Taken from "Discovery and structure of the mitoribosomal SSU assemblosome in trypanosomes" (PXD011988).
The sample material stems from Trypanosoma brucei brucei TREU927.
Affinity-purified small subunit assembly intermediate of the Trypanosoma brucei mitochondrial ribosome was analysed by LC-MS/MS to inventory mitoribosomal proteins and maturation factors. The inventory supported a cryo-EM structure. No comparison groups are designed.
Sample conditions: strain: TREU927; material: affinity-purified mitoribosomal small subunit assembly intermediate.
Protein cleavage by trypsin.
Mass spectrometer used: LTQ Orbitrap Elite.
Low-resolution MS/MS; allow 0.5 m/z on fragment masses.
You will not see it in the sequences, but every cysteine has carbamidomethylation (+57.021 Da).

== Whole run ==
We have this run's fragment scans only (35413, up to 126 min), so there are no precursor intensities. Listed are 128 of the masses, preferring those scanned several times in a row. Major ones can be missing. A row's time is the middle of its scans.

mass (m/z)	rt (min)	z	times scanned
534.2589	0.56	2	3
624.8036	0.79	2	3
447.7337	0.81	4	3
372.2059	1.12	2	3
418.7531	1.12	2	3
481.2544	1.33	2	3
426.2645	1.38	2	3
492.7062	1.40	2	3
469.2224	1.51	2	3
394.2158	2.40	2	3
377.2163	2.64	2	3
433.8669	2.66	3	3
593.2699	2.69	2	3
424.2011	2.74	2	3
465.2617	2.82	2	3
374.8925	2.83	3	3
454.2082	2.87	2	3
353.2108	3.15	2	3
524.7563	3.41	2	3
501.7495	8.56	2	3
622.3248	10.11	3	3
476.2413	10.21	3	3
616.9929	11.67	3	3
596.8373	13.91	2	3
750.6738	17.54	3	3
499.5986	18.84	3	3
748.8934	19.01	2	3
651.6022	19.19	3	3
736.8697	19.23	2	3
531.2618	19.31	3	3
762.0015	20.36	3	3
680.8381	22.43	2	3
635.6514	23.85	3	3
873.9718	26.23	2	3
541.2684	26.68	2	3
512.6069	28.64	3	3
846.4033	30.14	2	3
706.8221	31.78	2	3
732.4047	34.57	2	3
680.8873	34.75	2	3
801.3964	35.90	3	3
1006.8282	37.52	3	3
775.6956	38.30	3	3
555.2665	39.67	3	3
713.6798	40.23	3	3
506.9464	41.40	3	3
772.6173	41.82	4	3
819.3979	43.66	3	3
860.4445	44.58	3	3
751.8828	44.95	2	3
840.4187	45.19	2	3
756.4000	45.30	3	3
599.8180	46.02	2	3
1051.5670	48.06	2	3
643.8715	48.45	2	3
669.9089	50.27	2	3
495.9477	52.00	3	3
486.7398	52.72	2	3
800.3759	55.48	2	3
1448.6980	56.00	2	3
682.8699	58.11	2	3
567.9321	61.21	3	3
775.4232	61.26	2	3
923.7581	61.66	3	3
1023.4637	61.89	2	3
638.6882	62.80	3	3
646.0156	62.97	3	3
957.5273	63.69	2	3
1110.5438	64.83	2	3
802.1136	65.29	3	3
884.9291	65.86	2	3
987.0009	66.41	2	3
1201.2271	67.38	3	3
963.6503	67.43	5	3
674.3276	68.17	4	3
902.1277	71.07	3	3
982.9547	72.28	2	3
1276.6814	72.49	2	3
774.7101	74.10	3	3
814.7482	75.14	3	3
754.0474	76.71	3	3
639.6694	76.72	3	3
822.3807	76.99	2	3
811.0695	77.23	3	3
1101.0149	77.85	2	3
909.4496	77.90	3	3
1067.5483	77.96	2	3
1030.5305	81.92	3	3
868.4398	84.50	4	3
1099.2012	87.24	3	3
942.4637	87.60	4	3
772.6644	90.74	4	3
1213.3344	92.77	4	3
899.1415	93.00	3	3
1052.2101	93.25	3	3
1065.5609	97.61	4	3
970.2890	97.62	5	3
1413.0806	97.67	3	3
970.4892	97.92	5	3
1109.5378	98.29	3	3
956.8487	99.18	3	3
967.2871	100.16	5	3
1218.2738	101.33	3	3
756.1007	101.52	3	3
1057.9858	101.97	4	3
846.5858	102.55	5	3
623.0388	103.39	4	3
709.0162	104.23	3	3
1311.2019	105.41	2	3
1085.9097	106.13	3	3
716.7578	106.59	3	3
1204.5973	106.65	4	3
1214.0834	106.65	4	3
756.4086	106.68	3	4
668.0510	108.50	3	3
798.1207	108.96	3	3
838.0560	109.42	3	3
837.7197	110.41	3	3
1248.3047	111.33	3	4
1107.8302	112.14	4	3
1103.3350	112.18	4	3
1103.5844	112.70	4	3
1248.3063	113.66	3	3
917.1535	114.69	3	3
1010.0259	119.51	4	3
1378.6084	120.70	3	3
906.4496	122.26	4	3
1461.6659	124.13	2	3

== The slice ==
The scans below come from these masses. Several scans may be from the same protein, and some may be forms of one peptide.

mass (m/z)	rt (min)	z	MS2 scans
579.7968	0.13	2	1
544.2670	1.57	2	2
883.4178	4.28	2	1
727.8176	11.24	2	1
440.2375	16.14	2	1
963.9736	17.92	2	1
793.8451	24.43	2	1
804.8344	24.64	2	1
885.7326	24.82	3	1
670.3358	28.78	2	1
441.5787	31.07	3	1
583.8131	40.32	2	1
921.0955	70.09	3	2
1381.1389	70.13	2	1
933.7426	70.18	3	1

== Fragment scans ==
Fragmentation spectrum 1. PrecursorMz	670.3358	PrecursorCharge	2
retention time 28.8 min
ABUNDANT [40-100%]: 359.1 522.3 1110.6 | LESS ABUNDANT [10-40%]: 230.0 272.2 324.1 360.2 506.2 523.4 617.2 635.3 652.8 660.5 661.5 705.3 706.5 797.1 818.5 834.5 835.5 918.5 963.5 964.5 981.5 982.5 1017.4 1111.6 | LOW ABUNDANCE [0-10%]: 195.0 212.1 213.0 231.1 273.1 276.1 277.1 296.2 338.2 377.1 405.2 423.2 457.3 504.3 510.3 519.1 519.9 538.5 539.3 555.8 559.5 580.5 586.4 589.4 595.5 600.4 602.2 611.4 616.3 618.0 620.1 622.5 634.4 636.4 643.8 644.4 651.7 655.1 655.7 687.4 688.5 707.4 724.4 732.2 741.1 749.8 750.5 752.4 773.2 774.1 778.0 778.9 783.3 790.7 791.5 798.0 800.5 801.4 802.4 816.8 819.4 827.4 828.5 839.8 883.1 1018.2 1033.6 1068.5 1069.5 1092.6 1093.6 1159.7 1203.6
Matched peaks:
ion	m/z
y2 +PR	272.2
y4 +YS	522.3
y5 +L	635.3
y6 +A	706.5
y7 +Q	834.5
y8 +E	963.5
y9 +F	1110.6
b2 +TQ	230.0
b3 +F	377.1
b4 +E	506.2
b5 +Q	634.4
b6 +A	705.3
b7 +L	818.5
b8 +Y	981.5
b9 +S	1068.5
y4-H2O	504.3
y9-H2O	1092.6
y9-NH3	1093.6
b2-H2O	212.1
b5-H2O	616.3
b5-NH3	617.2
b6-H2O	687.4
b7-H2O	800.5
y3 or b3-H2O	359.1
y4 13C	523.4
y5 13C	636.4
y6 13C	707.4
b7 13C	819.4
y7 13C	835.5
y8 13C	964.5
b8 13C	982.5
b9 13C	1069.5
y9 13C	1111.6
Possible identities:
1) TQFEQALYSPR	0.99
Source protein: RNA editing associated helicase 2 (REH2, Q581T1)

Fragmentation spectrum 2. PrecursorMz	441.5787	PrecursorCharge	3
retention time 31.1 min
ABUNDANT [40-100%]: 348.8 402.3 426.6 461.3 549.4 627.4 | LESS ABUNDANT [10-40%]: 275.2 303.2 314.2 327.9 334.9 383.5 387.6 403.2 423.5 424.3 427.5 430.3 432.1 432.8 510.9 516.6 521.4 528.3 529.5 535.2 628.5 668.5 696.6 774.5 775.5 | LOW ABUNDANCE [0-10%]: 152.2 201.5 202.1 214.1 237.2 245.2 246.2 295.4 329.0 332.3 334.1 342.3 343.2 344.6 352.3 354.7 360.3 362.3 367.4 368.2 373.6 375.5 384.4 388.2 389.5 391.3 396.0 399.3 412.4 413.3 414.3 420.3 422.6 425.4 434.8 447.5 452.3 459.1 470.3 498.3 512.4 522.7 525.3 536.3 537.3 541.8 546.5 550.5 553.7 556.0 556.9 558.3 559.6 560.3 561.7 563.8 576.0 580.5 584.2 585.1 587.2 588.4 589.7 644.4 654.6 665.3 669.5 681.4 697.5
Matched peaks:
ion	m/z
y2 +QR	303.2
y3 +V	402.3
y4 +F	549.4
y4^2	275.2
y5^2 +F	348.8
b3 +RIE	399.3
b4 +E	528.3
b5 +V	627.4
b5^2	314.2
b6 +F	774.5
b6^2	387.6
b7^2 +F	461.3
b8^2 +V	510.9
y3 13C	403.2
y4 13C	550.5
b5 13C	628.5
b6 13C	775.5
Possible identities:
1) RIEEVFFVQR	0.99
Source protein: RNA editing associated helicase 2 (REH2, Q581T1)

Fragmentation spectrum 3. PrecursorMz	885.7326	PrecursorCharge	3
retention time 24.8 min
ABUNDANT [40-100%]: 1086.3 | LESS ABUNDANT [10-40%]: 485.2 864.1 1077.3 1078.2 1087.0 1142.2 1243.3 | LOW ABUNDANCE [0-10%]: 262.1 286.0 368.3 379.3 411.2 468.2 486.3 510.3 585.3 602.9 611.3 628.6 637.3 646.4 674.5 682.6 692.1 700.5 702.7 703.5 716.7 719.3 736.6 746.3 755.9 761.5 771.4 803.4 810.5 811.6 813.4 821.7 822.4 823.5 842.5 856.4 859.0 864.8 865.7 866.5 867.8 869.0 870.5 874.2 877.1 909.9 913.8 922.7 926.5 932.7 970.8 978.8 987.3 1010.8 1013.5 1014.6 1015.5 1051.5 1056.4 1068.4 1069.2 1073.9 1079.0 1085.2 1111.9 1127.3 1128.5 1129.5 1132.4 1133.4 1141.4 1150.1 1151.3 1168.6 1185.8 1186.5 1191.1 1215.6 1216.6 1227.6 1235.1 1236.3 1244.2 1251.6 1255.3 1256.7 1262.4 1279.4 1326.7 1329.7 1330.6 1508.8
Matched peaks:
ion	m/z
y4	510.3
y8	926.5
y9 +S	1013.5
y10 +D	1128.5
y11 +S	1215.6
y20^2	1086.3
y21^2 +Q	1150.1
y22^2 +A	1185.8
y23^2 +D	1243.3
b5	485.2
b13	1326.7
b24^2	1255.3
y20-H2O^2	1077.3
b17-H2O^2	856.4
b5 13C	486.3
y9 13C	1014.6
y10 13C	1129.5
y11 13C	1216.6
Possible identities:
1) VADAQPTEEKDAANSDSDEATSYLK	0.99
Source protein: RNA editing associated helicase 2 (REH2, Q581T1)

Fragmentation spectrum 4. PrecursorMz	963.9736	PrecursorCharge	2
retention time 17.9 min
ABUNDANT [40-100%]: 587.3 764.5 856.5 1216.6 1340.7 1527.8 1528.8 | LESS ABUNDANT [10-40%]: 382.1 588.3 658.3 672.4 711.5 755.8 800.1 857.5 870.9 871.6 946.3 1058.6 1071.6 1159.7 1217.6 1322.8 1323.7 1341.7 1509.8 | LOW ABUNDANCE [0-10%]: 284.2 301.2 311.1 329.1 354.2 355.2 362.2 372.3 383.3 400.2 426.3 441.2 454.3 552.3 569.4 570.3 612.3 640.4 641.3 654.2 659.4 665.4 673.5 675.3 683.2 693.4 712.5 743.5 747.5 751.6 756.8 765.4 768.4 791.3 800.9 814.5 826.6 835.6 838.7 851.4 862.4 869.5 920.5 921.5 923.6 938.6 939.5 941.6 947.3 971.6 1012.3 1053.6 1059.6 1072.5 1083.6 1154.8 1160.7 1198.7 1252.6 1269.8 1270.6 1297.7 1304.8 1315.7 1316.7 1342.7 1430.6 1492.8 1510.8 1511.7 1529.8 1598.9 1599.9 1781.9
Matched peaks:
ion	m/z
y3 +NTK	362.2
y5 +PQ	587.3
y6 +A	658.3
y8 +PT	856.5
y9 +D	971.6
y10 +S	1058.6
y11 +T	1159.7
y12 +G	1216.6
y13 +V	1315.7
y15 +PD	1527.8
y15^2	764.5
y16 +A	1598.9
y16^2	800.1
y17^2 +A	835.6
y18^2 +A	870.9
y19^2 +V	920.5
b4	329.1
b5 +A	400.2
b7 +PD	612.3
b8 +V	711.5
b9 +G	768.4
b10 +T	869.5
b12 +SD	1071.6
b14 +PT	1269.8
b15 +A	1340.7
y5-H2O	569.4
y6-H2O	640.4
y12-H2O	1198.7
y13-H2O	1297.7
y15-H2O	1509.8
b4-H2O	311.1
b5-H2O	382.1
b8-H2O	693.4
b10-H2O	851.4
b11-H2O	938.6
b12-H2O	1053.6
b15-H2O	1322.8
a4	301.2
a5	372.3
b5-H2O 13C	383.3
y5 13C	588.3
y6 13C	659.4
b8 13C	712.5
y8 13C	857.5
b11-H2O 13C	939.5
y10 13C	1059.6
b12 13C	1072.5
y11 13C	1160.7
y12 13C	1217.6
b14 13C	1270.6
y13 13C	1316.7
b15-H2O 13C	1323.7
b15 13C	1341.7
y15 13C	1528.8
y16 13C	1599.9
Possible identities:
1) SVAAAPDVGTSDPTAPQNTK	0.99
Source protein: RNA editing associated helicase 2 (REH2, Q581T1)

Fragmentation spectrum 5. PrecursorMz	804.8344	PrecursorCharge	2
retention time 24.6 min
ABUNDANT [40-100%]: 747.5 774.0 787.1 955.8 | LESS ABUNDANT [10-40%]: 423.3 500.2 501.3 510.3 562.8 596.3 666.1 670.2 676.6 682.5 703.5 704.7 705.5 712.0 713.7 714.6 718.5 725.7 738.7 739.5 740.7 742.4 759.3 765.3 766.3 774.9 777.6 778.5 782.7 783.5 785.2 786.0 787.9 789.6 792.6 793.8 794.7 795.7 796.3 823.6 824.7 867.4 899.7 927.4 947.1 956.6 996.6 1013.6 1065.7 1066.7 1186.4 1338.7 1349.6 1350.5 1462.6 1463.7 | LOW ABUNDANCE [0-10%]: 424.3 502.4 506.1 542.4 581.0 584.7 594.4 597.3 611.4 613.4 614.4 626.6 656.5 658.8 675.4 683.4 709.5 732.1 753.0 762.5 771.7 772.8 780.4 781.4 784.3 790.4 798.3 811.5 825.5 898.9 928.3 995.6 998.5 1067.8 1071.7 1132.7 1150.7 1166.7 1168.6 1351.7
Matched peaks:
ion	m/z
y3 +YLK	423.3
y4 +S	510.3
y5 +T	611.4
y6 +A	682.5
y7 +E	811.5
y9 +SD	1013.6
y10 +D[Cation:Na]	1150.7
y13^2 +ANS	712.0
y14^2 +A	747.5
b6	596.3
b8 +SD	798.3
b9 +E	927.4
b10 +A	998.5
b12 +TS	1186.4
b13 +Y	1349.6
b14 +L	1462.6
y5-NH3	594.4
y9-H2O	995.6
y10-H2O	1132.7
b8-H2O	780.4
precursor-H2O^2	795.7
b6 13C	597.3
b9 13C	928.3
b13 13C	1350.5
b14 13C	1463.7
Possible identities:
1) DAANSDSDEATSYLK and a sodium ion in place of a proton (+21.982 Da), position not fixed by the fragments	0.90
Source protein: RNA editing associated helicase 2 (REH2, Q581T1)

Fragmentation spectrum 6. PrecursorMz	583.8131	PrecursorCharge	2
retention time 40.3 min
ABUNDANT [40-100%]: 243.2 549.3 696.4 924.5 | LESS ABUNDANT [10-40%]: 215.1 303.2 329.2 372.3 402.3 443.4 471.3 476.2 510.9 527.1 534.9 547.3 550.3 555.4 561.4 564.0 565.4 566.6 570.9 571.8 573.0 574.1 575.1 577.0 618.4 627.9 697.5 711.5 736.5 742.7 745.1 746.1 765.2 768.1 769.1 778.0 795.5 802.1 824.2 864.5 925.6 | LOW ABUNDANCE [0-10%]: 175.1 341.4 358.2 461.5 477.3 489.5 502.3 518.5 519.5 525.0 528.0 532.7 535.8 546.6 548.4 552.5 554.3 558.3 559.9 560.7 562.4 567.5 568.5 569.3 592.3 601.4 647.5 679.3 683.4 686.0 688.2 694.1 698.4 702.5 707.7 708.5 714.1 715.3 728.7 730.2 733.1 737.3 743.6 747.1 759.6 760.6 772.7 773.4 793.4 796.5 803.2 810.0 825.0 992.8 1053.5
Compared with scan 2, this peptide measures about 156.10 Da lighter. The peaks in common include that scan's y2, y3 and y4. Shifted by that mass: scan 2's b3 to 243.2 (b2 here), b4 to 372.3 (b3 here), b5 to 471.3 (b4 here), b6 to 618.4 (b5 here).
Matched peaks:
ion	m/z
y1 +R	175.1
y2 +Q	303.2
y3 +V	402.3
y4 +F	549.3
y5 +F	696.4
y6 +V	795.5
y7 +E	924.5
y8 +E	1053.5
b2 +IE	243.2
b3 +E	372.3
b4 +V	471.3
b5 +F	618.4
b7 +FV	864.5
y5-NH3	679.3
y4 13C	550.3
y5 13C	697.5
y6 13C	796.5
y7 13C	925.6
Possible identities:
1) IEEVFFVQR	0.99
Source protein: RNA editing associated helicase 2 (REH2, Q581T1)

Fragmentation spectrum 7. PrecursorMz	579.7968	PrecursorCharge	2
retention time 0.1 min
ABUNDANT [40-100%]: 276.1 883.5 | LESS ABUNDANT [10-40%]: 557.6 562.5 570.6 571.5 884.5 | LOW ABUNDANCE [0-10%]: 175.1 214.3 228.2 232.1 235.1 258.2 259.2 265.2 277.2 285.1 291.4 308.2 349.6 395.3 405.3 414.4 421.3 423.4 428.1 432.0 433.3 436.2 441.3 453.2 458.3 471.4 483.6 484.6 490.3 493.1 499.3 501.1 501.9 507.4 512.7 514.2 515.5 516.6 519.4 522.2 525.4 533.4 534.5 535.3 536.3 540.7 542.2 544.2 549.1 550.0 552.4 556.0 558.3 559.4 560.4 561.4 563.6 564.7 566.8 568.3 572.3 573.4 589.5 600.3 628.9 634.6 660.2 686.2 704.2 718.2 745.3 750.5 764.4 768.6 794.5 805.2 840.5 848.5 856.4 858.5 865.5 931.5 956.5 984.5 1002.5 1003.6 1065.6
Matched peaks:
ion	m/z
y1 +R	175.1
y2 +T	276.1
y5 +PAD	559.4
y9	931.5
b6	600.3
b9 +PAD	883.5
b10 +T	984.5
y2-H2O	258.2
y2-NH3	259.2
y8-H2O	856.4
precursor-H2O^2	570.6
y5 13C	560.4
b9 13C	884.5
Possible identities:
1) ARGESVPADTR	0.99
Source protein: RNA editing associated helicase 2 (REH2, Q581T1)

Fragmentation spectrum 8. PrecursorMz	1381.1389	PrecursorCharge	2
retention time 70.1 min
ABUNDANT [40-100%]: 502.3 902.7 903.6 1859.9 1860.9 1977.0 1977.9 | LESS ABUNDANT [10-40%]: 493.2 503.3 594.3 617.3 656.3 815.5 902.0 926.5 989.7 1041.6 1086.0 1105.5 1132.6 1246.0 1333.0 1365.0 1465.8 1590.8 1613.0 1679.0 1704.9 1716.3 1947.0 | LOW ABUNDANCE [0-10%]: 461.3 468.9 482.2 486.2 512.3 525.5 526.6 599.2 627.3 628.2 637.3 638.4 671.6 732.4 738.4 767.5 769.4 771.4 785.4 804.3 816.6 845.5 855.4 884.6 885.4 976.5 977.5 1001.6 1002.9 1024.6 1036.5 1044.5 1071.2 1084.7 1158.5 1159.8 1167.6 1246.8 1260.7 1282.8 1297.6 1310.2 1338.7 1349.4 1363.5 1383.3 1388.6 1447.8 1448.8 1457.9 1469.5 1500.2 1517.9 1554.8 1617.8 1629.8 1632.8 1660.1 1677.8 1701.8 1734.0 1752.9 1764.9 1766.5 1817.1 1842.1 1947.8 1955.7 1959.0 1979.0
Matched peaks:
ion	m/z
y4	502.3
y5 +D	617.3
y7 +PT	815.5
y8 +S	902.7
y9 +V	1001.6
y10 +M	1132.6
y11 +I	1246.0
y13 +GY	1465.8
y15 +PD	1677.8
y16 +S	1764.9
y18 +PD	1977.0
b5	656.3
b6 +E	785.4
b9 +PDS	1084.7
b14	1629.8
b16 +MV	1859.9
b17 +S	1947.0
y8-H2O	884.6
y13-H2O	1447.8
y13-NH3	1448.8
y18-H2O	1959.0
b5-H2O	638.4
b6-H2O	767.5
b16-H2O	1842.1
y4 13C	503.3
y7 13C	816.6
y8 13C	903.6
y11 13C	1246.8
b16 13C	1860.9
y18 13C	1977.9
Possible identities:
1) ELWNLEPDSPDGYIMVSPTDPETR	0.99
Source protein: RNA editing associated helicase 2 (REH2, Q581T1)

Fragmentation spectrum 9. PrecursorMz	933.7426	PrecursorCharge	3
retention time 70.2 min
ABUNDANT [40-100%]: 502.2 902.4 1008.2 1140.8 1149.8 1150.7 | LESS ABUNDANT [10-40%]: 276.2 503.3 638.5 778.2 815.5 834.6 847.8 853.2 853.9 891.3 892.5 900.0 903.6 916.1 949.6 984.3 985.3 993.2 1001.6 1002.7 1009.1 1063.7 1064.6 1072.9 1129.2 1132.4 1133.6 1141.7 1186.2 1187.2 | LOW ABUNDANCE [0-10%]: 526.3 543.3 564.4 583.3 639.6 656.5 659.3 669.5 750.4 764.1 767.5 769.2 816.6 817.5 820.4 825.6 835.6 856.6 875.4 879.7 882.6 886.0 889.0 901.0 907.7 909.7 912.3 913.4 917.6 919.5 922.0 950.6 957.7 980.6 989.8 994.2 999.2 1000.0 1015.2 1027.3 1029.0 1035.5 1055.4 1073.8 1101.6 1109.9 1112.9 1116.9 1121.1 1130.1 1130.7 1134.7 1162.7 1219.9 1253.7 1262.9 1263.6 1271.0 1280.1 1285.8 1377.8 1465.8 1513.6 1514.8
Relative to scan 8, this peptide measures about 37.94 Da heavier. Shared peaks include scan 8's y4, y7, y8, y9 and y10.
Matched peaks:
ion	m/z
y2 +TR	276.2
y4 +PE	502.2
y7 +PTD	815.5
y8 +S	902.4
y9 +V	1001.6
y10 +M	1132.4
y18^2	1008.2
y19^2 +E	1072.9
y20^2 +L	1129.2
y21^2 +N	1186.2
b4	543.3
b8	1035.5
b13^2	778.2
b14^2 +I	834.6
b15^2 +M	900.0
b16^2 +V	949.6
b17^2 +S	993.2
b20^2 +PTD	1149.8
y19-H2O^2	1063.7
b4-NH3	526.3
b20-H2O^2	1140.8
y4 13C	503.3
y7 13C	816.6
y8 13C	903.6
y10 13C	1133.6
Possible identities:
1) ELWNLEPDSPDGYIMVSPTDPETR, carrying a calcium ion in place of two protons (+37.947 Da) at an undetermined site	0.90
Source protein: RNA editing associated helicase 2 (REH2, Q581T1)

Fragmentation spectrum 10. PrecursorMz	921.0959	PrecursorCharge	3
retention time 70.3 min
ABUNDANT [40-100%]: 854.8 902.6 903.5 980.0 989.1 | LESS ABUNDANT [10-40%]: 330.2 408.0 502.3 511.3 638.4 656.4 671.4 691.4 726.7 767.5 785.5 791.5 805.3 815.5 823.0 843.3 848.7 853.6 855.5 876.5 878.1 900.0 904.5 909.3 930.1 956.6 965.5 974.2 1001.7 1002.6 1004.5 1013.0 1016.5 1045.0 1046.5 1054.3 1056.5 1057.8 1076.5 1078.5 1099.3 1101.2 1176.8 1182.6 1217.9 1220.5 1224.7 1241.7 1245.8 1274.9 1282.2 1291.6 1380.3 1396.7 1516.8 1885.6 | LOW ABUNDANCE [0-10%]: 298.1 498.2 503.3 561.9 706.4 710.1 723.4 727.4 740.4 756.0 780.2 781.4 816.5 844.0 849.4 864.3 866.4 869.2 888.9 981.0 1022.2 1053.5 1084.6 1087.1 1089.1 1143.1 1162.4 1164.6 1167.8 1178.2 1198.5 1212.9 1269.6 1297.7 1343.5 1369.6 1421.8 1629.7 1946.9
Same neutral mass as scan 8, at another charge and at about the same time. The peaks in common include that scan's b9, b14, b17, y4, y7, y8, y9 and y11.
Matched peaks:
ion	m/z
y4	502.3
y7 +PTD	815.5
y8 +S	902.6
y9 +V	1001.7
y11 +IM	1245.8
y18^2	989.1
y19^2 +E	1053.5
b5	656.4
b6 +E	785.5
b9 +PDS	1084.6
b13	1516.8
b14 +I	1629.7
b17 +MVS	1946.9
b17^2	974.2
y18-H2O^2	980.0
y20-H2O^2	1101.2
b5-H2O	638.4
b6-H2O	767.5
y7 13C	816.5
y9 13C	1002.6
Possible identities:
1) ELWNLEPDSPDGYIMVSPTDPETR	0.90
Source protein: RNA editing associated helicase 2 (REH2, Q581T1)

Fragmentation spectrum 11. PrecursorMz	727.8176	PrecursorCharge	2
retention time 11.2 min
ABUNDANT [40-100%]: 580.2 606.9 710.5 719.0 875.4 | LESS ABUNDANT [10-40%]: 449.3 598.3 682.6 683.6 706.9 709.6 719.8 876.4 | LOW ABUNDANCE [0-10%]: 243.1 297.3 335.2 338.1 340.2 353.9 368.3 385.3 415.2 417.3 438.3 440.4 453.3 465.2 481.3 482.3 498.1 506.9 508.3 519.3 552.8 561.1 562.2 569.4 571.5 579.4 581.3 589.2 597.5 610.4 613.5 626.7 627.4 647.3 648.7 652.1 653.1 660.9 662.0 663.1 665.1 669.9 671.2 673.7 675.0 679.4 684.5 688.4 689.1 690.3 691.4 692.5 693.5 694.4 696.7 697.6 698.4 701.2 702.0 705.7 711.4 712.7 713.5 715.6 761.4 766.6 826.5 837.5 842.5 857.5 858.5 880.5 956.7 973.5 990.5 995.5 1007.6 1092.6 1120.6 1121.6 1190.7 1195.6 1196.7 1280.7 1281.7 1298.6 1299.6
Matched peaks:
ion	m/z
y2 +CR	335.2
y4 +AI	519.3
y5 +Q	647.3
y7 +GG	761.4
y8 +N	875.4
y11^2 +AE[Cation:Na]D	606.9
b2 +IE	243.1
b4 +AE[Cation:Na]	465.2
b5 +D	580.2
b6 +N	694.4
b11	1120.6
precursor-H2O^2	719.0
b5 13C	581.3
y8 13C	876.4
b11 13C	1121.6
Possible identities:
1) IEAEDNGGQAICR with a sodium ion in place of a proton (+21.982 Da); the site is not settled	0.90
Source protein: RNA editing associated helicase 2 (REH2, Q581T1)

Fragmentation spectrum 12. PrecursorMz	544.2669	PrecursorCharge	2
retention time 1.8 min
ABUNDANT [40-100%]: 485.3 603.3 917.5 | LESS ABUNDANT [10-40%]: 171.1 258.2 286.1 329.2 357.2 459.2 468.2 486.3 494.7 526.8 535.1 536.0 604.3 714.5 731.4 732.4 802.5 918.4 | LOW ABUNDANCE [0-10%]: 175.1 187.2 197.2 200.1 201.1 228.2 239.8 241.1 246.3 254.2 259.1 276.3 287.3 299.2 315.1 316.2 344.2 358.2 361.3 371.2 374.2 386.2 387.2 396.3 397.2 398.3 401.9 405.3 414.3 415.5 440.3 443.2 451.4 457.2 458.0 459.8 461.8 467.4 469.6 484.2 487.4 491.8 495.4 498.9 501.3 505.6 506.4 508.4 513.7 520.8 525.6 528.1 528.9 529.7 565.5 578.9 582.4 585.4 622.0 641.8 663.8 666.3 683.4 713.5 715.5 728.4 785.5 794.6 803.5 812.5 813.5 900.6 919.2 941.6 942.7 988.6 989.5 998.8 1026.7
Matched peaks:
ion	m/z
y2 +EK	276.3
y3 +E	405.3
y5 +PT	603.3
y6 +Q	731.4
y7 +A	802.5
y8 +D	917.5
y8^2	459.2
y9 +A	988.6
y9^2	494.7
b2 +VA	171.1
b3 +D	286.1
b4 +A	357.2
b5 +Q	485.3
b6 +P	582.4
b7 +T	683.4
b8 +E	812.5
b9 +E	941.6
y5-H2O	585.4
y7-NH3	785.5
b5-NH3	468.2
a4	329.2
a3 or y2-H2O	258.2
precursor-H2O^2	535.1
b4 13C	358.2
b5 13C	486.3
y5 13C	604.3
y6 13C	732.4
y7 13C	803.5
b8 13C	813.5
y8 13C	918.4
b9 13C	942.7
y9 13C	989.5
Possible identities:
1) VADAQPTEEK	0.99
Source protein: RNA editing associated helicase 2 (REH2, Q581T1)

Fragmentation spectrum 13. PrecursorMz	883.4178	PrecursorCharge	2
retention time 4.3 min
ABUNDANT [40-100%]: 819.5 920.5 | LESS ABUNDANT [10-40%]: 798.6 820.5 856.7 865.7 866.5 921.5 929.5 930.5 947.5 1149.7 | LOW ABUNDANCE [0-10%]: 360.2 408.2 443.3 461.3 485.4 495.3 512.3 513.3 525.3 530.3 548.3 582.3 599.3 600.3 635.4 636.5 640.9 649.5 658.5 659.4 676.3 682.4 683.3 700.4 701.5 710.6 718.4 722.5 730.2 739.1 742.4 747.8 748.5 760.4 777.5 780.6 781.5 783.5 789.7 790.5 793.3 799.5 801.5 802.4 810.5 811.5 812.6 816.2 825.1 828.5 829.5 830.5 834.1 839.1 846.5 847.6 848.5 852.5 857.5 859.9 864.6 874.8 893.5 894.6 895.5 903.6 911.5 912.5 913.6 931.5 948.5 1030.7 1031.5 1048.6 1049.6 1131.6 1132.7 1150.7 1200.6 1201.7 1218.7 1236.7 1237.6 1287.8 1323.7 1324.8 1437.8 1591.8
Matched peaks:
ion	m/z
y3 +NAR	360.2
y4 +T	461.3
y5 +S	548.3
y6 +S	635.4
y7 +S	722.5
y8 +P	819.5
y9 +T	920.5
y10 +Q	1048.6
y11 +T	1149.7
y12 +S	1236.7
y13 +S	1323.7
y16^2 +TGN	798.6
y17^2 +A	834.1
b8	718.4
b9 +Q	846.5
b10 +T	947.5
b17	1591.8
y16-H2O^2	789.7
b6-H2O	512.3
b7-H2O	599.3
b8-H2O	700.4
b8-NH3	701.5
b9-H2O	828.5
b10-H2O	929.5
y6 13C	636.5
y8 13C	820.5
b9 13C	847.6
y9 13C	921.5
b10 13C	948.5
y10 13C	1049.6
y11 13C	1150.7
y12 13C	1237.6
y13 13C	1324.8
Possible identities:
1) VATGNSSTQTPSSSTNAR	0.99
Source protein: RNA editing associated helicase 2 (REH2, Q581T1)

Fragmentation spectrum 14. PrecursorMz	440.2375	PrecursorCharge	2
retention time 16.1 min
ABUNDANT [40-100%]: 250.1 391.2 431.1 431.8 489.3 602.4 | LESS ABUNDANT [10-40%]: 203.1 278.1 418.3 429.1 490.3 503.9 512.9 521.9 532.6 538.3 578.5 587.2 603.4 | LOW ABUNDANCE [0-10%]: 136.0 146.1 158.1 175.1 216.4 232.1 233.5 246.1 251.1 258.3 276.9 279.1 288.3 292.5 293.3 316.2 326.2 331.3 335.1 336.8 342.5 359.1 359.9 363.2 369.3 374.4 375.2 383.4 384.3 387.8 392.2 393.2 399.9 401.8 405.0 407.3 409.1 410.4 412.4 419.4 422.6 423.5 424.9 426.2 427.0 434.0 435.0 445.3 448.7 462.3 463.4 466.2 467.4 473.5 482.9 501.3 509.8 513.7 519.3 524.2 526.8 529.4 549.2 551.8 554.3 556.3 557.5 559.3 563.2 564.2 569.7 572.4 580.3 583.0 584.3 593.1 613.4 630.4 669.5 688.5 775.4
Matched peaks:
ion	m/z
y1 +R	175.1
y2 +G	232.1
y3 +V	331.3
y4 +S	418.3
y5 +A	489.3
y6 +L	602.4
b2 +NY	278.1
b3 +L	391.2
b4 +A	462.3
b5 +S	549.2
y1-NH3	158.1
a2	250.1
a3	363.2
precursor-H2O^2	431.1
Imm-Y	136.0
b3 13C	392.2
y4 13C	419.4
b4 13C	463.4
y5 13C	490.3
y6 13C	603.4
Possible identities:
1) NYLASVGR	0.99
Source protein: RNA editing associated helicase 2 (REH2, Q581T1)

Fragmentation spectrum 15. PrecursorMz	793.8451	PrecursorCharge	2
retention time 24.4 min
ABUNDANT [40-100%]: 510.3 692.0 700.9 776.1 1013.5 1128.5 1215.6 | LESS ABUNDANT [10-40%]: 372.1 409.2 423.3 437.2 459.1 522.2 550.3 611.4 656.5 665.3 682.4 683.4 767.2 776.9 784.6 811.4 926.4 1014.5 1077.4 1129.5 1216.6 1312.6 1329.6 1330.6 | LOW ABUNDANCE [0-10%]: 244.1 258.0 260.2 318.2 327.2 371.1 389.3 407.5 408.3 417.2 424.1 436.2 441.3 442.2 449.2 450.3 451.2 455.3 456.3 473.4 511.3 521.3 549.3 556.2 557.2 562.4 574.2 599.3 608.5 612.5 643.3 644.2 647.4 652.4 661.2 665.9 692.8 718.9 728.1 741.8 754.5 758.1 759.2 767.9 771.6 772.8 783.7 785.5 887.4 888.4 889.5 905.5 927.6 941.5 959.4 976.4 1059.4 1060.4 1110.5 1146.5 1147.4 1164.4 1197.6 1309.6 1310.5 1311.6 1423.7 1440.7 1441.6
Against scan 5, the neutral mass is about 21.98 Da lighter. Recurring here: that scan's y3, y4, y5, y6, y7 and y9. Moved by the same mass: that scan's b6 to 574.2, b9 to 905.5, b10 to 976.4, b12 to 1164.4, b14 to 1440.7.
Matched peaks:
ion	m/z
y2 +LK	260.2
y3 +Y	423.3
y4 +S	510.3
y5 +T	611.4
y6 +A	682.4
y7 +E	811.4
y8 +D	926.4
y9 +S	1013.5
y10 +D	1128.5
y11 +S	1215.6
y12 +N	1329.6
y13^2 +A	700.9
b3 +DAA	258.0
b4 +N	372.1
b5 +S	459.1
b6 +D	574.2
b7 +S	661.2
b9 +DE	905.5
b10 +A	976.4
b11 +T	1077.4
b12 +S	1164.4
b14 +YL	1440.7
y10-H2O	1110.5
y12-H2O	1311.6
y12-NH3	1312.6
y12-H2O^2	656.5
y13-H2O^2	692.0
b5-H2O	441.3
b6-H2O	556.2
b6-NH3	557.2
b7-H2O	643.3
b9-H2O	887.4
b9-NH3	888.4
b10-NH3	959.4
b11-H2O	1059.4
b11-NH3	1060.4
b12-H2O	1146.5
b13-H2O	1309.6
b14-NH3	1423.7
y12^2 or y6-NH3	665.3
y3 13C	424.1
y4 13C	511.3
y5 13C	612.5
y6 13C	683.4
b9-NH3 13C	889.5
y8 13C	927.6
y9 13C	1014.5
y10 13C	1129.5
y11 13C	1216.6
y12 13C	1330.6
b14 13C	1441.6
Possible identities:
1) DAANSDSDEATSYLK	0.99
Source protein: RNA editing associated helicase 2 (REH2, Q581T1)

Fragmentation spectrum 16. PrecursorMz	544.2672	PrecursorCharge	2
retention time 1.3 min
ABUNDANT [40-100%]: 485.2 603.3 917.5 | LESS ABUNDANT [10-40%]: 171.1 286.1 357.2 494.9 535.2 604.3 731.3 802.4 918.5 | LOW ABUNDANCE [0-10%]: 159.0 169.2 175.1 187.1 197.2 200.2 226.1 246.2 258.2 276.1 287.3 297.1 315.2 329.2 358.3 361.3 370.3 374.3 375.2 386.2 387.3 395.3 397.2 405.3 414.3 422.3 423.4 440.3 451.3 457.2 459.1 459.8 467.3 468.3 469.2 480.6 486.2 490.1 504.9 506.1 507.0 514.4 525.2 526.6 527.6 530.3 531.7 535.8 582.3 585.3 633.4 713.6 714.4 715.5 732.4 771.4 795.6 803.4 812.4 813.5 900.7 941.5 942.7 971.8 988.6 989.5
Same precursor as scan 12. The peaks in common include scan 12's b9, y2, y5, y6, y7, y8, y9 and y9^2.
Matched peaks:
ion	m/z
y2 +EK	276.1
y4 +TE	506.1
y5 +P	603.3
y6 +Q	731.3
y7 +A	802.4
y8 +D	917.5
y9 +A	988.6
y9^2	494.9
b2 +VA	171.1
b3 +D	286.1
b4 +A	357.2
b5 +Q	485.2
b8 +PTE	812.4
b9 +E	941.5
y5-H2O	585.3
b5-H2O	467.3
a4	329.2
a5	457.2
precursor-H2O^2	535.2
b4 13C	358.3
b5 13C	486.2
y4 13C	507.0
y5 13C	604.3
y6 13C	732.4
b8 13C	813.5
y8 13C	918.5
b9 13C	942.7
y9 13C	989.5
Possible identities:
1) VADAQPTEEK	0.99
Source protein: RNA editing associated helicase 2 (REH2, Q581T1)

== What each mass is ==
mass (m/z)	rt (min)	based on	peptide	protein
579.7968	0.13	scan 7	ARGESVPADTR	REH2
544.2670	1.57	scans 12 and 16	VADAQPTEEK	REH2
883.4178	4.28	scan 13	VATGNSSTQTPSSSTNAR	REH2
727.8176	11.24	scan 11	IEAEDNGGQAICR, carrying a sodium ion in place of a proton (+21.982 Da) at an undetermined site	REH2
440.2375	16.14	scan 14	NYLASVGR	REH2
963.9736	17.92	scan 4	SVAAAPDVGTSDPTAPQNTK	REH2
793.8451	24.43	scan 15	DAANSDSDEATSYLK	REH2
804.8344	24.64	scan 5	DAANSDSDEATSYLK + a sodium ion in place of a proton (+21.982 Da) (site open)	REH2
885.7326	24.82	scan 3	VADAQPTEEKDAANSDSDEATSYLK	REH2
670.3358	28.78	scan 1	TQFEQALYSPR	REH2
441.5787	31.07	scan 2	RIEEVFFVQR	REH2
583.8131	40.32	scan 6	IEEVFFVQR	REH2
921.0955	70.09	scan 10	ELWNLEPDSPDGYIMVSPTDPETR	REH2
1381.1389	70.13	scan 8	ELWNLEPDSPDGYIMVSPTDPETR	REH2
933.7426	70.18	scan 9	ELWNLEPDSPDGYIMVSPTDPETR and a calcium ion in place of two protons (+37.947 Da), position not fixed by the fragments	REH2

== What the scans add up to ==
- Scans 1, 2, 3, 4, 5, 6, 7, 8, 9, 10, 11, 12, 13, 14, 15 and 16: 12 peptides of RNA editing associated helicase 2 (REH2, Q581T1). These scans cover residues 504-514, 527-564, 573-597, 605-639 and 651-681 of its 2167 residues.